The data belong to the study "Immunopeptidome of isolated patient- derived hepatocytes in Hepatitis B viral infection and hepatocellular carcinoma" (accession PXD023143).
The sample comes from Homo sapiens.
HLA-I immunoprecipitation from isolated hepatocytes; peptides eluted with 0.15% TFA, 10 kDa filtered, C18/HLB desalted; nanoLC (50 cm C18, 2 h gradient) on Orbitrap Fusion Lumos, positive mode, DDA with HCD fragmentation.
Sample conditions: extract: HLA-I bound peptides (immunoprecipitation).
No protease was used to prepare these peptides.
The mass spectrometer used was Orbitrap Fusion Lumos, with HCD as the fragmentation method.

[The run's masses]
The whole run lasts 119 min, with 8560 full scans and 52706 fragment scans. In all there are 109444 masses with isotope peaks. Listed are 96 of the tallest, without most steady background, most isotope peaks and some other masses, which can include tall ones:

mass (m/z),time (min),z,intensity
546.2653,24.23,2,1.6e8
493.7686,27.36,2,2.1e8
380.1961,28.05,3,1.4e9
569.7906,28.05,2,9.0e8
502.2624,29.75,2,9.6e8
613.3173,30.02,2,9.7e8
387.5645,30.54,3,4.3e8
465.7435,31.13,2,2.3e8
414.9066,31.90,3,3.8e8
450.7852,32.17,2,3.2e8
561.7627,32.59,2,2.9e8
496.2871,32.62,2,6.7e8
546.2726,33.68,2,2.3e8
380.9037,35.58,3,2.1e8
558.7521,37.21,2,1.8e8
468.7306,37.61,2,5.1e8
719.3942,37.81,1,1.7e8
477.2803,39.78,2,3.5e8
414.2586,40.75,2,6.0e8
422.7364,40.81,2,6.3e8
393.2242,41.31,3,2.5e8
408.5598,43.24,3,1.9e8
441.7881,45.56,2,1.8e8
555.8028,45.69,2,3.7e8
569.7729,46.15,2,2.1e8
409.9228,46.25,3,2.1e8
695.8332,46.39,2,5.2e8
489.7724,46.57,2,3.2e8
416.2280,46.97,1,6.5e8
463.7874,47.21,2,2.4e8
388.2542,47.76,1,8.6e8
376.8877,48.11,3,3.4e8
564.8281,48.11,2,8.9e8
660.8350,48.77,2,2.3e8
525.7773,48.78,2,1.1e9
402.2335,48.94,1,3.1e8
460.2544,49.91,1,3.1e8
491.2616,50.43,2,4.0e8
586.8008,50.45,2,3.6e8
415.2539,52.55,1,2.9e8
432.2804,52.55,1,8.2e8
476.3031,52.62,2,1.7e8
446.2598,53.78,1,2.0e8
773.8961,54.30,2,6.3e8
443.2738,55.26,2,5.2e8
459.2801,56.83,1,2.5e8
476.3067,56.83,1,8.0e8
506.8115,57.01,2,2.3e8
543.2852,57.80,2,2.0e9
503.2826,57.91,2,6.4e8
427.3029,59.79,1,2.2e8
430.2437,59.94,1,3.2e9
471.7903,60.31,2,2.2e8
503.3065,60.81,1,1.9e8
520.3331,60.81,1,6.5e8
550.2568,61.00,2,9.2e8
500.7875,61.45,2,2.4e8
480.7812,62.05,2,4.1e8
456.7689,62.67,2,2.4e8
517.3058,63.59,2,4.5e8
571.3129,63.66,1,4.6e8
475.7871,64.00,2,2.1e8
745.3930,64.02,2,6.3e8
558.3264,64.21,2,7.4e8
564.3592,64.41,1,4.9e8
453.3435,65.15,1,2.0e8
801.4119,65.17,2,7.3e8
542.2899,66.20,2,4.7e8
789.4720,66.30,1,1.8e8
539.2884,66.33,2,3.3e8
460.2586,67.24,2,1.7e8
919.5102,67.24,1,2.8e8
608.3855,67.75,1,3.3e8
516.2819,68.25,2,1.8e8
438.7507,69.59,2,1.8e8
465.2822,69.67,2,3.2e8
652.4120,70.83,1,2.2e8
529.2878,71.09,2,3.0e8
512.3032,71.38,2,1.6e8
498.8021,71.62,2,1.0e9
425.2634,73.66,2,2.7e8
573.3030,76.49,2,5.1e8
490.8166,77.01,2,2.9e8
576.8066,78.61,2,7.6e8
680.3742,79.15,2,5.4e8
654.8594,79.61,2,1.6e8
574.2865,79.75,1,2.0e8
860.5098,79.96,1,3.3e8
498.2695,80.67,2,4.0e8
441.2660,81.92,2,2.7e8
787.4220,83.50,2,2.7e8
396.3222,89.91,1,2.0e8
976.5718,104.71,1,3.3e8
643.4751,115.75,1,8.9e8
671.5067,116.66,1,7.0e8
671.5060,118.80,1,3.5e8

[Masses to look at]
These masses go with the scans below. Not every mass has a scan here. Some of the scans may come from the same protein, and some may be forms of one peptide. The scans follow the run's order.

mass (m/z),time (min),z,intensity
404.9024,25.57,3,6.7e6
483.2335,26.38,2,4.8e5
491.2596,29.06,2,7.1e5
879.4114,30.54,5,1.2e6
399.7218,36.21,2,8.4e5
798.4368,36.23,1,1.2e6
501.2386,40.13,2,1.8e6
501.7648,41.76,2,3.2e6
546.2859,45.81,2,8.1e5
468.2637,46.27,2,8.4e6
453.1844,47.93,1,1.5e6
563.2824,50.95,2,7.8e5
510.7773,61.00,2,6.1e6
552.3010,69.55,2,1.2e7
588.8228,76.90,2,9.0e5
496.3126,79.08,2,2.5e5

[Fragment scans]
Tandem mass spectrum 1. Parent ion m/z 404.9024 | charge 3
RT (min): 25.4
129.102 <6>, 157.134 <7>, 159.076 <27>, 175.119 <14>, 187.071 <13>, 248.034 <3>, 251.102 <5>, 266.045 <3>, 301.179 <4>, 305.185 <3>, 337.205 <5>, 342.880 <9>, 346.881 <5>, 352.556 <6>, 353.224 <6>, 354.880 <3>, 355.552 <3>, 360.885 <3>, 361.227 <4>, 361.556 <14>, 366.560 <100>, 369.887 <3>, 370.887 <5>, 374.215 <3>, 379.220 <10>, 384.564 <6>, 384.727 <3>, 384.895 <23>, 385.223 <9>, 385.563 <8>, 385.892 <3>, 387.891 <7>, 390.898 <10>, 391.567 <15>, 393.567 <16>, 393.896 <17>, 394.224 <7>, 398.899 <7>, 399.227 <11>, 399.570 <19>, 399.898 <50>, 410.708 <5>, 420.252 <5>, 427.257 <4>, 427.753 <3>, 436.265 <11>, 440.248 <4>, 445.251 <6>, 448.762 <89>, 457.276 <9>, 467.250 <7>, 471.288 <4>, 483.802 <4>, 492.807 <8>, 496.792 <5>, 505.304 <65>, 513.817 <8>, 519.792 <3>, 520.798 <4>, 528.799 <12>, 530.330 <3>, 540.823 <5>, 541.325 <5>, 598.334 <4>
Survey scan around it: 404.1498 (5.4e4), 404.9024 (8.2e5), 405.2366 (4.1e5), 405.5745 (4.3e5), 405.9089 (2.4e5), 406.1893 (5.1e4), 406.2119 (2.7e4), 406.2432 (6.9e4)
Call: DALGVRRAAQR
Estimated confidence: likely
Competing matches: DAIGVRRAAQR [unlikely]
The I/L forms fit the peaks equally well.
Matched peaks (top candidate): a2+ at 159.08, y1+ at 175.12, b2+ at 187.07, y5++ at 301.18, y8+++ at 305.19, y9+++ at 342.88, y10+++ at 366.56, y3+ at 374.22, b7++ at 384.73, p-H2O+++ at 398.90, p-NH3+++ at 399.23, y4+ at 445.25, y8-NH3++ at 448.76, y8++ at 457.28, y9-NH3++ at 505.30, y9++ at 513.82, b10++ at 519.79, y10-NH3++ at 540.82, y10-NH3++ 13C at 541.33

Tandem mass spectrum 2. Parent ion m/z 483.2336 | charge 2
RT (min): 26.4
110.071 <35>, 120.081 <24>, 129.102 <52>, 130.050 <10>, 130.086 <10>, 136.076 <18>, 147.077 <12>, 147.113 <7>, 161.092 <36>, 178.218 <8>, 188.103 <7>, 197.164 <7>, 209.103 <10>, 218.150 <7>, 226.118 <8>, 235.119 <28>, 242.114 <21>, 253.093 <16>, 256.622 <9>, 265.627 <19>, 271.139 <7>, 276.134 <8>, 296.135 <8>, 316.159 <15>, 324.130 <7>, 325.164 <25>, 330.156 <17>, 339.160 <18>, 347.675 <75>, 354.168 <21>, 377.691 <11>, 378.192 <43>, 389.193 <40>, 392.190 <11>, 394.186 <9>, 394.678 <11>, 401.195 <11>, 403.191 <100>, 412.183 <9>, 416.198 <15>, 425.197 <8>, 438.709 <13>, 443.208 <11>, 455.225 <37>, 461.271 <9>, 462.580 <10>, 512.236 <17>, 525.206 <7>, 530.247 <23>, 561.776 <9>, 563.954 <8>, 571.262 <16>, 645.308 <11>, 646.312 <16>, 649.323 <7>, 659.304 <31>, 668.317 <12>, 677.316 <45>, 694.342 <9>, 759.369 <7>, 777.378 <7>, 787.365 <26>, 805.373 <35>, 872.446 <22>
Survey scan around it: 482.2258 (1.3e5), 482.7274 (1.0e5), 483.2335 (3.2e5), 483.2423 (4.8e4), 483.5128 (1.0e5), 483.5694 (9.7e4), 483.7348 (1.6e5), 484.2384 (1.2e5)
Call: HPHASFQAA
Estimated confidence: confident
Matched peaks: imm(H) at 110.07, imm(F) at 120.08, y2+ at 161.09, HA internal at 209.10, b2+ at 235.12, b5-H2O++ at 256.62, b5++ at 265.63, y3-H2O+ at 271.14, FQ internal at 276.13, HAS internal at 296.14, b6-H2O++ at 330.16, b6++ at 339.16, b3-H2O+ at 354.17, b7-H2O++ at 394.19, b7-NH3++ at 394.68, b7++ at 403.19, b8++ at 438.71, b5-H2O+ at 512.24, b5+ at 530.25, a6+ at 649.32, b6-H2O+ at 659.30, PHASFQ internal at 668.32, b6+ at 677.32, a7+ at 777.38, b7-H2O+ at 787.37, b7+ at 805.37

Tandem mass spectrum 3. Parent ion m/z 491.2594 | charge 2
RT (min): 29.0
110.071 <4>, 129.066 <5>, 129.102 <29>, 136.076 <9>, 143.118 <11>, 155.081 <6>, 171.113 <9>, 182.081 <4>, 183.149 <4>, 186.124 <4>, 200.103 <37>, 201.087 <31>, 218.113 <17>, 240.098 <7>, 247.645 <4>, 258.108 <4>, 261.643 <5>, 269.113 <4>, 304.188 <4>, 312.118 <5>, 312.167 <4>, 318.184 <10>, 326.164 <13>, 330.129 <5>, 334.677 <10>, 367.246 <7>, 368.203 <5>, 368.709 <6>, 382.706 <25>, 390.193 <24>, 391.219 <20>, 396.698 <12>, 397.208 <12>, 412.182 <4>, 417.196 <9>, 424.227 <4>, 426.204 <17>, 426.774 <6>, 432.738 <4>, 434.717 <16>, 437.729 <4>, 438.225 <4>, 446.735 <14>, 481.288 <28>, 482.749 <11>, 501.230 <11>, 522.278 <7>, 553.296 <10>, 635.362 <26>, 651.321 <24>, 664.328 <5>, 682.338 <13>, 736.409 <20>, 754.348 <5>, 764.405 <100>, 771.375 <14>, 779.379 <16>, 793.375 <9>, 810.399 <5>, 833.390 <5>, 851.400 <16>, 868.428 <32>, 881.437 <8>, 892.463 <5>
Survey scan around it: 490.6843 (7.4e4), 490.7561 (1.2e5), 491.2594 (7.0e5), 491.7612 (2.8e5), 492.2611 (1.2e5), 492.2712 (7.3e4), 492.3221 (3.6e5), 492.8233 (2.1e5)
Call: LPRNPGEQA
Estimated confidence: confident
Matched peaks: PG internal at 155.08, a2+ at 183.15, y2-H2O+ at 200.10, y2-NH3+ at 201.09, y2+ at 218.11, EQ-H2O internal at 240.10, EQ internal at 258.11, b6++ at 318.18, y3-NH3+ at 330.13, b3+ at 367.25, PRN internal at 368.20, b7++ at 382.71, PGEQ internal at 412.18, y8-NH3++ at 426.20, y8++ at 434.72, b8-H2O++ at 437.73, b8-NH3++ at 438.23, b8++ at 446.74, b4+ at 481.29, p-NH3++ at 482.75, y5+ at 501.23, PRNPG internal at 522.28, b6+ at 635.36, PRNPGE internal at 651.32, a7+ at 736.41, y7-NH3+ at 754.35, b7+ at 764.41, y7+ at 771.38, y8-NH3+ at 851.40, y8+ at 868.43, b8+ at 892.46

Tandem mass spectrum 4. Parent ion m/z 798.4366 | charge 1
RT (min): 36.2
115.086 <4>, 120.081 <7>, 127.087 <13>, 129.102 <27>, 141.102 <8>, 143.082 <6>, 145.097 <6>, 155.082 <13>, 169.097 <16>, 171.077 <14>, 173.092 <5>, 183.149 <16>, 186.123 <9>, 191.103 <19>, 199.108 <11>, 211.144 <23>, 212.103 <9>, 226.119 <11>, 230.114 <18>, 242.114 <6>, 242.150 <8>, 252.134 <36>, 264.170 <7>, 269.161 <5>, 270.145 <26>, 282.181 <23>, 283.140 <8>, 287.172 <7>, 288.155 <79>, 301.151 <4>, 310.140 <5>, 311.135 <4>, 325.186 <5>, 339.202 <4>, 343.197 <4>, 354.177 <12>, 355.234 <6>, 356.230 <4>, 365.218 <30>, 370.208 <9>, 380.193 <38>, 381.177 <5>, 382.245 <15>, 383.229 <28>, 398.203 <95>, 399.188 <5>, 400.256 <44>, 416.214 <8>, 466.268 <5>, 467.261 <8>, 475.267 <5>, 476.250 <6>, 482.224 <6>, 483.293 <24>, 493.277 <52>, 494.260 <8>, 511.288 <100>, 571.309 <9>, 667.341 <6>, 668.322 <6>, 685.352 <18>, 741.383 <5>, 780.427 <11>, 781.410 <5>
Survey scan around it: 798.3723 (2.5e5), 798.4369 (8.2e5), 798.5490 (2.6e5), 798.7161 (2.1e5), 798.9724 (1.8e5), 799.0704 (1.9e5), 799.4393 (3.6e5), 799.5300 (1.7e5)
Call: LPATQPTA
Estimated confidence: confident
Matched peaks: PA-CO internal at 141.10, PA internal at 169.10, y2-H2O+ at 173.09, a2+ at 183.15, y2+ at 191.10, PT internal at 199.11, b2+ at 211.14, TQ-H2O internal at 212.10, QP internal at 226.12, TQ internal at 230.11, y3-H2O+ at 270.15, b3+ at 282.18, ATQ-H2O internal at 283.14, y3+ at 288.16, ATQ internal at 301.15, a4+ at 355.23, b4-H2O+ at 365.22, b4+ at 383.23, y4-H2O+ at 398.20, y4-NH3+ at 399.19, y4+ at 416.21, a5+ at 483.29, b5-H2O+ at 493.28, b5-NH3+ at 494.26, b5+ at 511.29, y7-H2O+ at 667.34, y7-NH3+ at 668.32, y7+ at 685.35, p-H2O+ at 780.43, p-NH3+ at 781.41

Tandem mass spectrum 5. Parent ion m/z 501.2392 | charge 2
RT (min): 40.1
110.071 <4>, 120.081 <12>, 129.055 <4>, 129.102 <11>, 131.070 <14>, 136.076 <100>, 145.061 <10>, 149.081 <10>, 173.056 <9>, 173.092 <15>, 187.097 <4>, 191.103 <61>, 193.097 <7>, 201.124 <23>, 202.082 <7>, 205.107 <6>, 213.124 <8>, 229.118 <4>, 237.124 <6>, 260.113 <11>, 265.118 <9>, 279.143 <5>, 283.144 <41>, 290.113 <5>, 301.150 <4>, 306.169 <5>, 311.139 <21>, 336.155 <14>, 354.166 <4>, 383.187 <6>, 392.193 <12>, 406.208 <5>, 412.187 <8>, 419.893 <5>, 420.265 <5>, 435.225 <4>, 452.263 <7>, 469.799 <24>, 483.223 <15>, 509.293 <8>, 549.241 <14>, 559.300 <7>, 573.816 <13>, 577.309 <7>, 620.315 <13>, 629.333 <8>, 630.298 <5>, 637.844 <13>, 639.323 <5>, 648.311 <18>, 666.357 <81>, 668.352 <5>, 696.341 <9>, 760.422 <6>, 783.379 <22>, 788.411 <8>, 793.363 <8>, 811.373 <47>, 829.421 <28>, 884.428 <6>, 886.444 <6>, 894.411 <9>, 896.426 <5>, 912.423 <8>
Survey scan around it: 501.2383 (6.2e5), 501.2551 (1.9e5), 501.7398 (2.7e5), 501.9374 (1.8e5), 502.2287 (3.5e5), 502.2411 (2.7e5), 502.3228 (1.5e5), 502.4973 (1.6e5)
Call: DGYGRVYTA
Estimated confidence: confident
Matched peaks: imm(Y) at 136.08, a2+ at 145.06, b2+ at 173.06, y2-H2O+ at 173.09, y2+ at 191.10, YT-CO internal at 237.12, YT internal at 265.12, y3-H2O+ at 336.16, y3+ at 354.17, y7-H2O++ at 406.21, y4-H2O+ at 435.23, b5+ at 549.24, a6+ at 620.32, b6-H2O+ at 630.30, b6+ at 648.31, y6+ at 666.36, a7+ at 783.38, b7-H2O+ at 793.36, b7+ at 811.37, y7+ at 829.42, a8+ at 884.43, y8+ at 886.44, b8-H2O+ at 894.41, b8+ at 912.42

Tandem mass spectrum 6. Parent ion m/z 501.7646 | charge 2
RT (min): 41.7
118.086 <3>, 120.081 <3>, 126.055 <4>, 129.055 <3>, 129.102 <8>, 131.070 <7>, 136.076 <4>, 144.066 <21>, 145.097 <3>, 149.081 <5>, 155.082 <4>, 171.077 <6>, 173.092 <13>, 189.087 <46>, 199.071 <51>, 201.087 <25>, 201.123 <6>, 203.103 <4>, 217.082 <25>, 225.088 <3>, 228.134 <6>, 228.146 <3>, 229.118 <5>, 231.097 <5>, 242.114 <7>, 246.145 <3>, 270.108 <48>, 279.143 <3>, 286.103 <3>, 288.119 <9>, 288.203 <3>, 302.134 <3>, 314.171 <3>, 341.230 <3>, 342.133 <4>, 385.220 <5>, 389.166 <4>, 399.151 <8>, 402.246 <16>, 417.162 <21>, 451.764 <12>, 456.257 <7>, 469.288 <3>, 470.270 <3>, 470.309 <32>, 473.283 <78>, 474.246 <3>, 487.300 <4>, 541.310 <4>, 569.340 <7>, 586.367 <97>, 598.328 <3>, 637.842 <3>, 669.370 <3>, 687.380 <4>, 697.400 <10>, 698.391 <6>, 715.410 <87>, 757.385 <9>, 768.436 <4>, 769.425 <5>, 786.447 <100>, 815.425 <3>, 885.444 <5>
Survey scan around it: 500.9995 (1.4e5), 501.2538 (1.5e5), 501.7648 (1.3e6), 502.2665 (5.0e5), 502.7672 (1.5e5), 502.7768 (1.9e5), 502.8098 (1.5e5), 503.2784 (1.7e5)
Call: DTAEIARQV
Estimated confidence: confident
Matched peaks: y1+ at 118.09, TA-CO internal at 145.10, TA-H2O internal at 155.08, TA internal at 173.09, a2+ at 189.09, b2-H2O+ at 199.07, AE internal at 201.09, b2+ at 217.08, y2-H2O+ at 228.13, AR internal at 228.15, y2-NH3+ at 229.12, y2+ at 246.15, b3-H2O+ at 270.11, b3+ at 288.12, TAE internal at 302.13, AEI internal at 314.17, IAR internal at 341.23, y3-NH3+ at 385.22, a4+ at 389.17, b4-H2O+ at 399.15, y3+ at 402.25, b4+ at 417.16, y4-NH3+ at 456.26, IARQ internal at 469.29, EIAR internal at 470.27, y4+ at 473.28, y5-NH3+ at 569.34, y5+ at 586.37, y6-H2O+ at 697.40, y6+ at 715.41, b7+ at 757.39, y7-H2O+ at 768.44, y7-NH3+ at 769.43, y7+ at 786.45, b8+ at 885.44

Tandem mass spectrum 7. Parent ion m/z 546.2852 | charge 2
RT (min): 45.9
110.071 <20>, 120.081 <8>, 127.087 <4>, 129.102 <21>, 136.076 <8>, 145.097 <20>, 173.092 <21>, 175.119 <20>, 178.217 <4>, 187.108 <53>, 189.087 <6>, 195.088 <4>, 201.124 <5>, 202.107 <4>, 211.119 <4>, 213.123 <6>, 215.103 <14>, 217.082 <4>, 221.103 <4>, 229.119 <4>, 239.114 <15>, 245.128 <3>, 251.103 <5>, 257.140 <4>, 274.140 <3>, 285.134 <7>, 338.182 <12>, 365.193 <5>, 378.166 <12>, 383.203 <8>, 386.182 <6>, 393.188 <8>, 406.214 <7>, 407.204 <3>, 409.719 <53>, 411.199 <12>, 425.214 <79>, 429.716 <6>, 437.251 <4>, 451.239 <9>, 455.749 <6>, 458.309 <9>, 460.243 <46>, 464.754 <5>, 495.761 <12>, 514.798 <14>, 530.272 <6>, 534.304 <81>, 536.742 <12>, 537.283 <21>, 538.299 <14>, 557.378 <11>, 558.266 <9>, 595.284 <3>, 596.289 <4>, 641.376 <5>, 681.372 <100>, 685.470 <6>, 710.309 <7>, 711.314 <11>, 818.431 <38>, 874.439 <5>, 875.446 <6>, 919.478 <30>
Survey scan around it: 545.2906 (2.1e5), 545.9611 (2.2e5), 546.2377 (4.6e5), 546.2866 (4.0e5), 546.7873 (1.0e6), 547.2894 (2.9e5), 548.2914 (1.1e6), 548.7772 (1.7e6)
Call: TATHFPRVY
Estimated confidence: confident
Matched peaks: imm(H) at 110.07, imm(F) at 120.08, imm(Y) at 136.08, a2+ at 145.10, b2+ at 173.09, TH-CO internal at 211.12, TH-H2O internal at 221.10, TH internal at 239.11, FP internal at 245.13, HF-CO internal at 257.14, b3+ at 274.14, HF internal at 285.13, a4+ at 383.20, THF internal at 386.18, b4-H2O+ at 393.19, b7++ at 406.21, y6++ at 409.72, b4+ at 411.20, y3+ at 437.25, y7-H2O++ at 451.24, b8++ at 455.75, y7++ at 460.24, y8++ at 495.76, a5+ at 530.27, y4+ at 534.30, p-H2O++ at 537.28, b5+ at 558.27, y5+ at 681.37, y6+ at 818.43, y7+ at 919.48

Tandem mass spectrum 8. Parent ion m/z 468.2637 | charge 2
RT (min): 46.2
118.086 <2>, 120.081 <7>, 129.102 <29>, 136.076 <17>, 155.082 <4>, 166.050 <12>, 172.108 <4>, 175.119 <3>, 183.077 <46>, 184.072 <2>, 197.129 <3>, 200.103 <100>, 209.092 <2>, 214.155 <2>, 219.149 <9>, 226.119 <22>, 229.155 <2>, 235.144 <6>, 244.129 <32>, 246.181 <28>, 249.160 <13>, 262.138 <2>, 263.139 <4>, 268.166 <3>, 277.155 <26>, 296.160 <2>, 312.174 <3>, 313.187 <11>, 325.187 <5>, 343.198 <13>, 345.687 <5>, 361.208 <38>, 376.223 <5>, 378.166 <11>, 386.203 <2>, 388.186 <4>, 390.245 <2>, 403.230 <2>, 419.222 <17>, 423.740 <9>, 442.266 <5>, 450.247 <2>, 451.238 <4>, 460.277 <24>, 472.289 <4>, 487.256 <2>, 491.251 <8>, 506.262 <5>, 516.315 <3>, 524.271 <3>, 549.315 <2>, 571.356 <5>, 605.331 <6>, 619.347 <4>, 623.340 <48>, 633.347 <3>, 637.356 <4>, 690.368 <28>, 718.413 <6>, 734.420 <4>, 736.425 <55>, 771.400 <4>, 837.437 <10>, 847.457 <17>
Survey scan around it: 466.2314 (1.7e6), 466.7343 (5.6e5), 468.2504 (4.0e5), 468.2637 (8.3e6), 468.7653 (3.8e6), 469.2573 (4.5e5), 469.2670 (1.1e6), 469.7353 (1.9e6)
Call: AQIYVDKV
Estimated confidence: confident
Matched peaks: y1+ at 118.09, imm(Y) at 136.08, a2+ at 172.11, b2-NH3+ at 183.08, b2+ at 200.10, y2-NH3+ at 229.16, YV-CO internal at 235.14, DK internal at 244.13, y2+ at 246.18, IY-CO internal at 249.16, YV internal at 263.14, IY internal at 277.16, b3-NH3+ at 296.16, y5++ at 312.17, b3+ at 313.19, y3-H2O+ at 343.20, y3+ at 361.21, IYV internal at 376.22, YVD internal at 378.17, y7-H2O++ at 423.74, y4-H2O+ at 442.27, y4+ at 460.28, IYVD internal at 491.25, YVDK internal at 506.26, y5-H2O+ at 605.33, y5+ at 623.34, y6-H2O+ at 718.41, y6+ at 736.43, y7-NH3+ at 847.46

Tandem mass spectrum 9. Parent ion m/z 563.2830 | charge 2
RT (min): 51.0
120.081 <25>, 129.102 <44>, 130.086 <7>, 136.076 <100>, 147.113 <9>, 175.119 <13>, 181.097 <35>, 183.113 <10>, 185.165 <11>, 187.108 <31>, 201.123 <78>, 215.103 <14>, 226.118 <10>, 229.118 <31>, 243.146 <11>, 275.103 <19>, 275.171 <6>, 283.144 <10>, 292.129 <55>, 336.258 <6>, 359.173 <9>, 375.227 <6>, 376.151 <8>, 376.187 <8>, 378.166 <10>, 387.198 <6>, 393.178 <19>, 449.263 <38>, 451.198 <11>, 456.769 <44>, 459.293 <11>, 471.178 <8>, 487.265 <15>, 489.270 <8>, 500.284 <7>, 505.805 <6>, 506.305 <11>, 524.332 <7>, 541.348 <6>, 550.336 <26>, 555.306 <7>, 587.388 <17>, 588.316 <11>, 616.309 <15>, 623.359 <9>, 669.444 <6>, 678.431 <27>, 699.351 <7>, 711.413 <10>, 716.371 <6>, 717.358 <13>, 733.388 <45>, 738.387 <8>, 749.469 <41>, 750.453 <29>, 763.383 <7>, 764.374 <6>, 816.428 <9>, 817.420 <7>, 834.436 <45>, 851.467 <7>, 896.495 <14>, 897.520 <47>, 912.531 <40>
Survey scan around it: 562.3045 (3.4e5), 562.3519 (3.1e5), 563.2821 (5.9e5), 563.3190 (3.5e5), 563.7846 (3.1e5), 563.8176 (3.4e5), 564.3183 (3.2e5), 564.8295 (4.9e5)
Call: YQTPFNKEV
Estimated confidence: confident
Matched peaks: imm(F) at 120.08, imm(Y) at 136.08, y2-H2O+ at 229.12, b2-NH3+ at 275.10, b2+ at 292.13, PFN internal at 359.17, y3+ at 375.23, b3-NH3+ at 376.15, b3+ at 393.18, PFNK internal at 487.27, y4+ at 489.27, PFNKE internal at 616.31, y6+ at 733.39, y7-H2O+ at 816.43, y7+ at 834.44
Likely interfering peptide: DIFYKAIQK [z=2] - y1+ at 147.11, y2+ at 275.17, b3+ at 376.19, y4+ at 459.29, y5+ at 587.39, b6+ at 738.39, y6+ at 750.45, b7+ at 851.47, y7+ at 897.52

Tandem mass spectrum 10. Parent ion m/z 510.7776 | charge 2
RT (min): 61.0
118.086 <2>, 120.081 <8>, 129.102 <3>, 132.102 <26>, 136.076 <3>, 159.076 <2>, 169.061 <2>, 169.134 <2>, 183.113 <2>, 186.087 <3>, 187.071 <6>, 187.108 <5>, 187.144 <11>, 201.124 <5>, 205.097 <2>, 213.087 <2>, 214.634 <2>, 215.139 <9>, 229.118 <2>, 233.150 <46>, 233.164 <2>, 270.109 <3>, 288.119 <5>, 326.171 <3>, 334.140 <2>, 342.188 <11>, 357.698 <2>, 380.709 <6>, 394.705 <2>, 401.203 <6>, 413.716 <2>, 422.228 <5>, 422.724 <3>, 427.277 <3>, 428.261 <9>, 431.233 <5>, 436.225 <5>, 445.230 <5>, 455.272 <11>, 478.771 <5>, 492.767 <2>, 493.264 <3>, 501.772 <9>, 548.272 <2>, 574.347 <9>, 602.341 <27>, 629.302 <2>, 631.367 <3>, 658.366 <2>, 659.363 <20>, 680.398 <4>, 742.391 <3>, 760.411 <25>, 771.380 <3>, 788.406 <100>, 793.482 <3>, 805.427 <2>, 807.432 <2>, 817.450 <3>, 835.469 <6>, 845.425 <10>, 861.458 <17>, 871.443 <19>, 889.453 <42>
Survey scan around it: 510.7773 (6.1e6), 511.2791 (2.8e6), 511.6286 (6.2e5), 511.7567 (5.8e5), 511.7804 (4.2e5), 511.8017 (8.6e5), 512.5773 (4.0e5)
Call: GQRLFGETI
Estimated confidence: confident
Matched peaks: imm(F) at 120.08, y1+ at 132.10, GE-CO internal at 159.08, b2-NH3+ at 169.06, b2+ at 186.09, GE internal at 187.07, FG internal at 205.10, y2-H2O+ at 215.14, y2+ at 233.15, GET-H2O internal at 270.11, GET internal at 288.12, FGE internal at 334.14, b3+ at 342.19, b7++ at 394.71, y4-H2O+ at 401.20, a4+ at 427.28, b8-H2O++ at 436.23, b8++ at 445.23, b4+ at 455.27, p-H2O++ at 501.77, y5-H2O+ at 548.27, a5+ at 574.35, b5+ at 602.34, a6+ at 631.37, b6+ at 659.36, a7+ at 760.41, b7-NH3+ at 771.38, b7+ at 788.41, y7-H2O+ at 817.45, y7+ at 835.47, a8+ at 861.46, b8-H2O+ at 871.44, b8+ at 889.45

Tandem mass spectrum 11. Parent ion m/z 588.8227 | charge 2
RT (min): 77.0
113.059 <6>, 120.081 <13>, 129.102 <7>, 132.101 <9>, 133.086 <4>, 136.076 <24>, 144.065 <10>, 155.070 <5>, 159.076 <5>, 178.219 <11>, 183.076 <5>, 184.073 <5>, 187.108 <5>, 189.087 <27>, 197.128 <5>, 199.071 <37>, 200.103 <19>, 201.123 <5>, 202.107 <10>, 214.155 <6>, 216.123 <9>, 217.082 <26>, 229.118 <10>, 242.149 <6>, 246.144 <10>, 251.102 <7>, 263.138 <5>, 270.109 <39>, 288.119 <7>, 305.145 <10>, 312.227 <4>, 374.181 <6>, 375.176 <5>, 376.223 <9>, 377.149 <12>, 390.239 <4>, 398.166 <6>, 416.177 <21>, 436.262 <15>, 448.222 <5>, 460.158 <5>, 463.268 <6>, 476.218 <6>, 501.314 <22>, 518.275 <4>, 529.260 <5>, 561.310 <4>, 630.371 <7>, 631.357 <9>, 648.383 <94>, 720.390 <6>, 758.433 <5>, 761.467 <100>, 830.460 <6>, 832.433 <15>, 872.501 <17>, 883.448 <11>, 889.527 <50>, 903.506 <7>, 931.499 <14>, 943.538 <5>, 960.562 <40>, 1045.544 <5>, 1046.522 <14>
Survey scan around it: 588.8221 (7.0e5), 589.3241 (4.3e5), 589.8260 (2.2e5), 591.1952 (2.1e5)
Call: DTAQIFRVNL
Estimated confidence: confident
Matched peaks: imm(F) at 120.08, y1+ at 132.10, a2+ at 189.09, b2-H2O+ at 199.07, AQ internal at 200.10, QI-CO internal at 214.16, b2+ at 217.08, y2-NH3+ at 229.12, QI internal at 242.15, y2+ at 246.14, b3-H2O+ at 270.11, b3+ at 288.12, b4-H2O+ at 398.17, b4+ at 416.18, y4+ at 501.31, b5+ at 529.26, y5-NH3+ at 631.36, y5+ at 648.38, y6+ at 761.47, b7+ at 832.43, y7-NH3+ at 872.50, y7+ at 889.53, a8+ at 903.51, b8+ at 931.50, y8-NH3+ at 943.54, y8+ at 960.56, b9+ at 1045.54

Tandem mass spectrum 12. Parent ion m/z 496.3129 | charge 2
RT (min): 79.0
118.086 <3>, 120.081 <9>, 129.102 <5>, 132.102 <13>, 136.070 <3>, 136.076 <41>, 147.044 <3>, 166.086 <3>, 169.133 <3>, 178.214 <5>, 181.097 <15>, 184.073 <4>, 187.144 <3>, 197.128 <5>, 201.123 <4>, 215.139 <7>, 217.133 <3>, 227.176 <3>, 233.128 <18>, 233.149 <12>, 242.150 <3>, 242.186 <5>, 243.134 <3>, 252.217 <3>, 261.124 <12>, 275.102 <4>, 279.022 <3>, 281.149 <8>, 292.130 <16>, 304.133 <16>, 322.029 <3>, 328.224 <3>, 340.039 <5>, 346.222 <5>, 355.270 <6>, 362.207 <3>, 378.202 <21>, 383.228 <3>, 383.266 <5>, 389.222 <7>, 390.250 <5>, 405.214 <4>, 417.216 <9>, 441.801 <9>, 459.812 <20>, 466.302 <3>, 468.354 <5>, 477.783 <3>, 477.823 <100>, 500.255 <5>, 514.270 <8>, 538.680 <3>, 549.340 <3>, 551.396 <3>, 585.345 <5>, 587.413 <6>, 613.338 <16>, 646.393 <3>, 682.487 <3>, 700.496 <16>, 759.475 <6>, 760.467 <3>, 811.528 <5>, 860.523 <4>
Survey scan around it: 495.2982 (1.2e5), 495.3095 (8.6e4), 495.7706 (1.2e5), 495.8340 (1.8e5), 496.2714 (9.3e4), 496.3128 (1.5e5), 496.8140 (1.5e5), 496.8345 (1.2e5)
Call: YQLKILTL
Estimated confidence: confident
Matched peaks: y1+ at 132.10, imm(Y) at 136.08, y2-H2O+ at 215.14, y2+ at 233.15, b2-NH3+ at 275.10, b2+ at 292.13, y3-H2O+ at 328.22, LKI internal at 355.27, b3+ at 405.21, LKIL internal at 468.35, y5+ at 587.41, b5+ at 646.39, y6-H2O+ at 682.49, y6+ at 700.50, b6+ at 759.48, y7-NH3+ at 811.53, b7+ at 860.52

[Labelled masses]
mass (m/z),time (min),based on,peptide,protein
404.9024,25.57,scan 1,DALGVRRAAQR (I or L uncertain),IDI1 (or a close relative)
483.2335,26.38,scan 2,HPHASFQAA,HLX
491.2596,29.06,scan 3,LPRNPGEQA,CUX1
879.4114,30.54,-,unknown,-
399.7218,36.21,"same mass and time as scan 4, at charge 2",LPATQPTA,HLX
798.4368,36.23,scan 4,LPATQPTA,HLX
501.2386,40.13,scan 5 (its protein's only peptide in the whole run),DGYGRVYTA,RBFOX2 (rests on one peptide)
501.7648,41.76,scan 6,DTAEIARQV,CUX1
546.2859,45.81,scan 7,TATHFPRVY,BARGIN (or a close relative)
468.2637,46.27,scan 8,AQIYVDKV,IFIT3
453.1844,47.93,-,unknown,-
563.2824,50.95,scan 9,YQTPFNKEV,IFIT3
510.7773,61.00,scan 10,GQRLFGETI,CUX1
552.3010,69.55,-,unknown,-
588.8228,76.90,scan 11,DTAQIFRVNL,HLA-E
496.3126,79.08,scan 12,YQLKILTL,STK40

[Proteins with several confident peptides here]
- Scans 2 and 4: 2 peptides of H2.0-like homeobox protein (HLX, Q14774). These scans cover residues 80-88 and 464-471 of its 488 residues.
- Scans 3, 6 and 10: 3 peptides of Homeobox protein cut-like 1 (CUX1, P39880). These scans cover residues 434-442, 552-560 and 1145-1153 of its 1505 residues.
- Scans 8 and 9: 2 peptides of Interferon-induced protein with tetratricopeptide repeats 3 (IFIT3, O14879). These scans cover residues 113-120 and 344-352 of its 490 residues.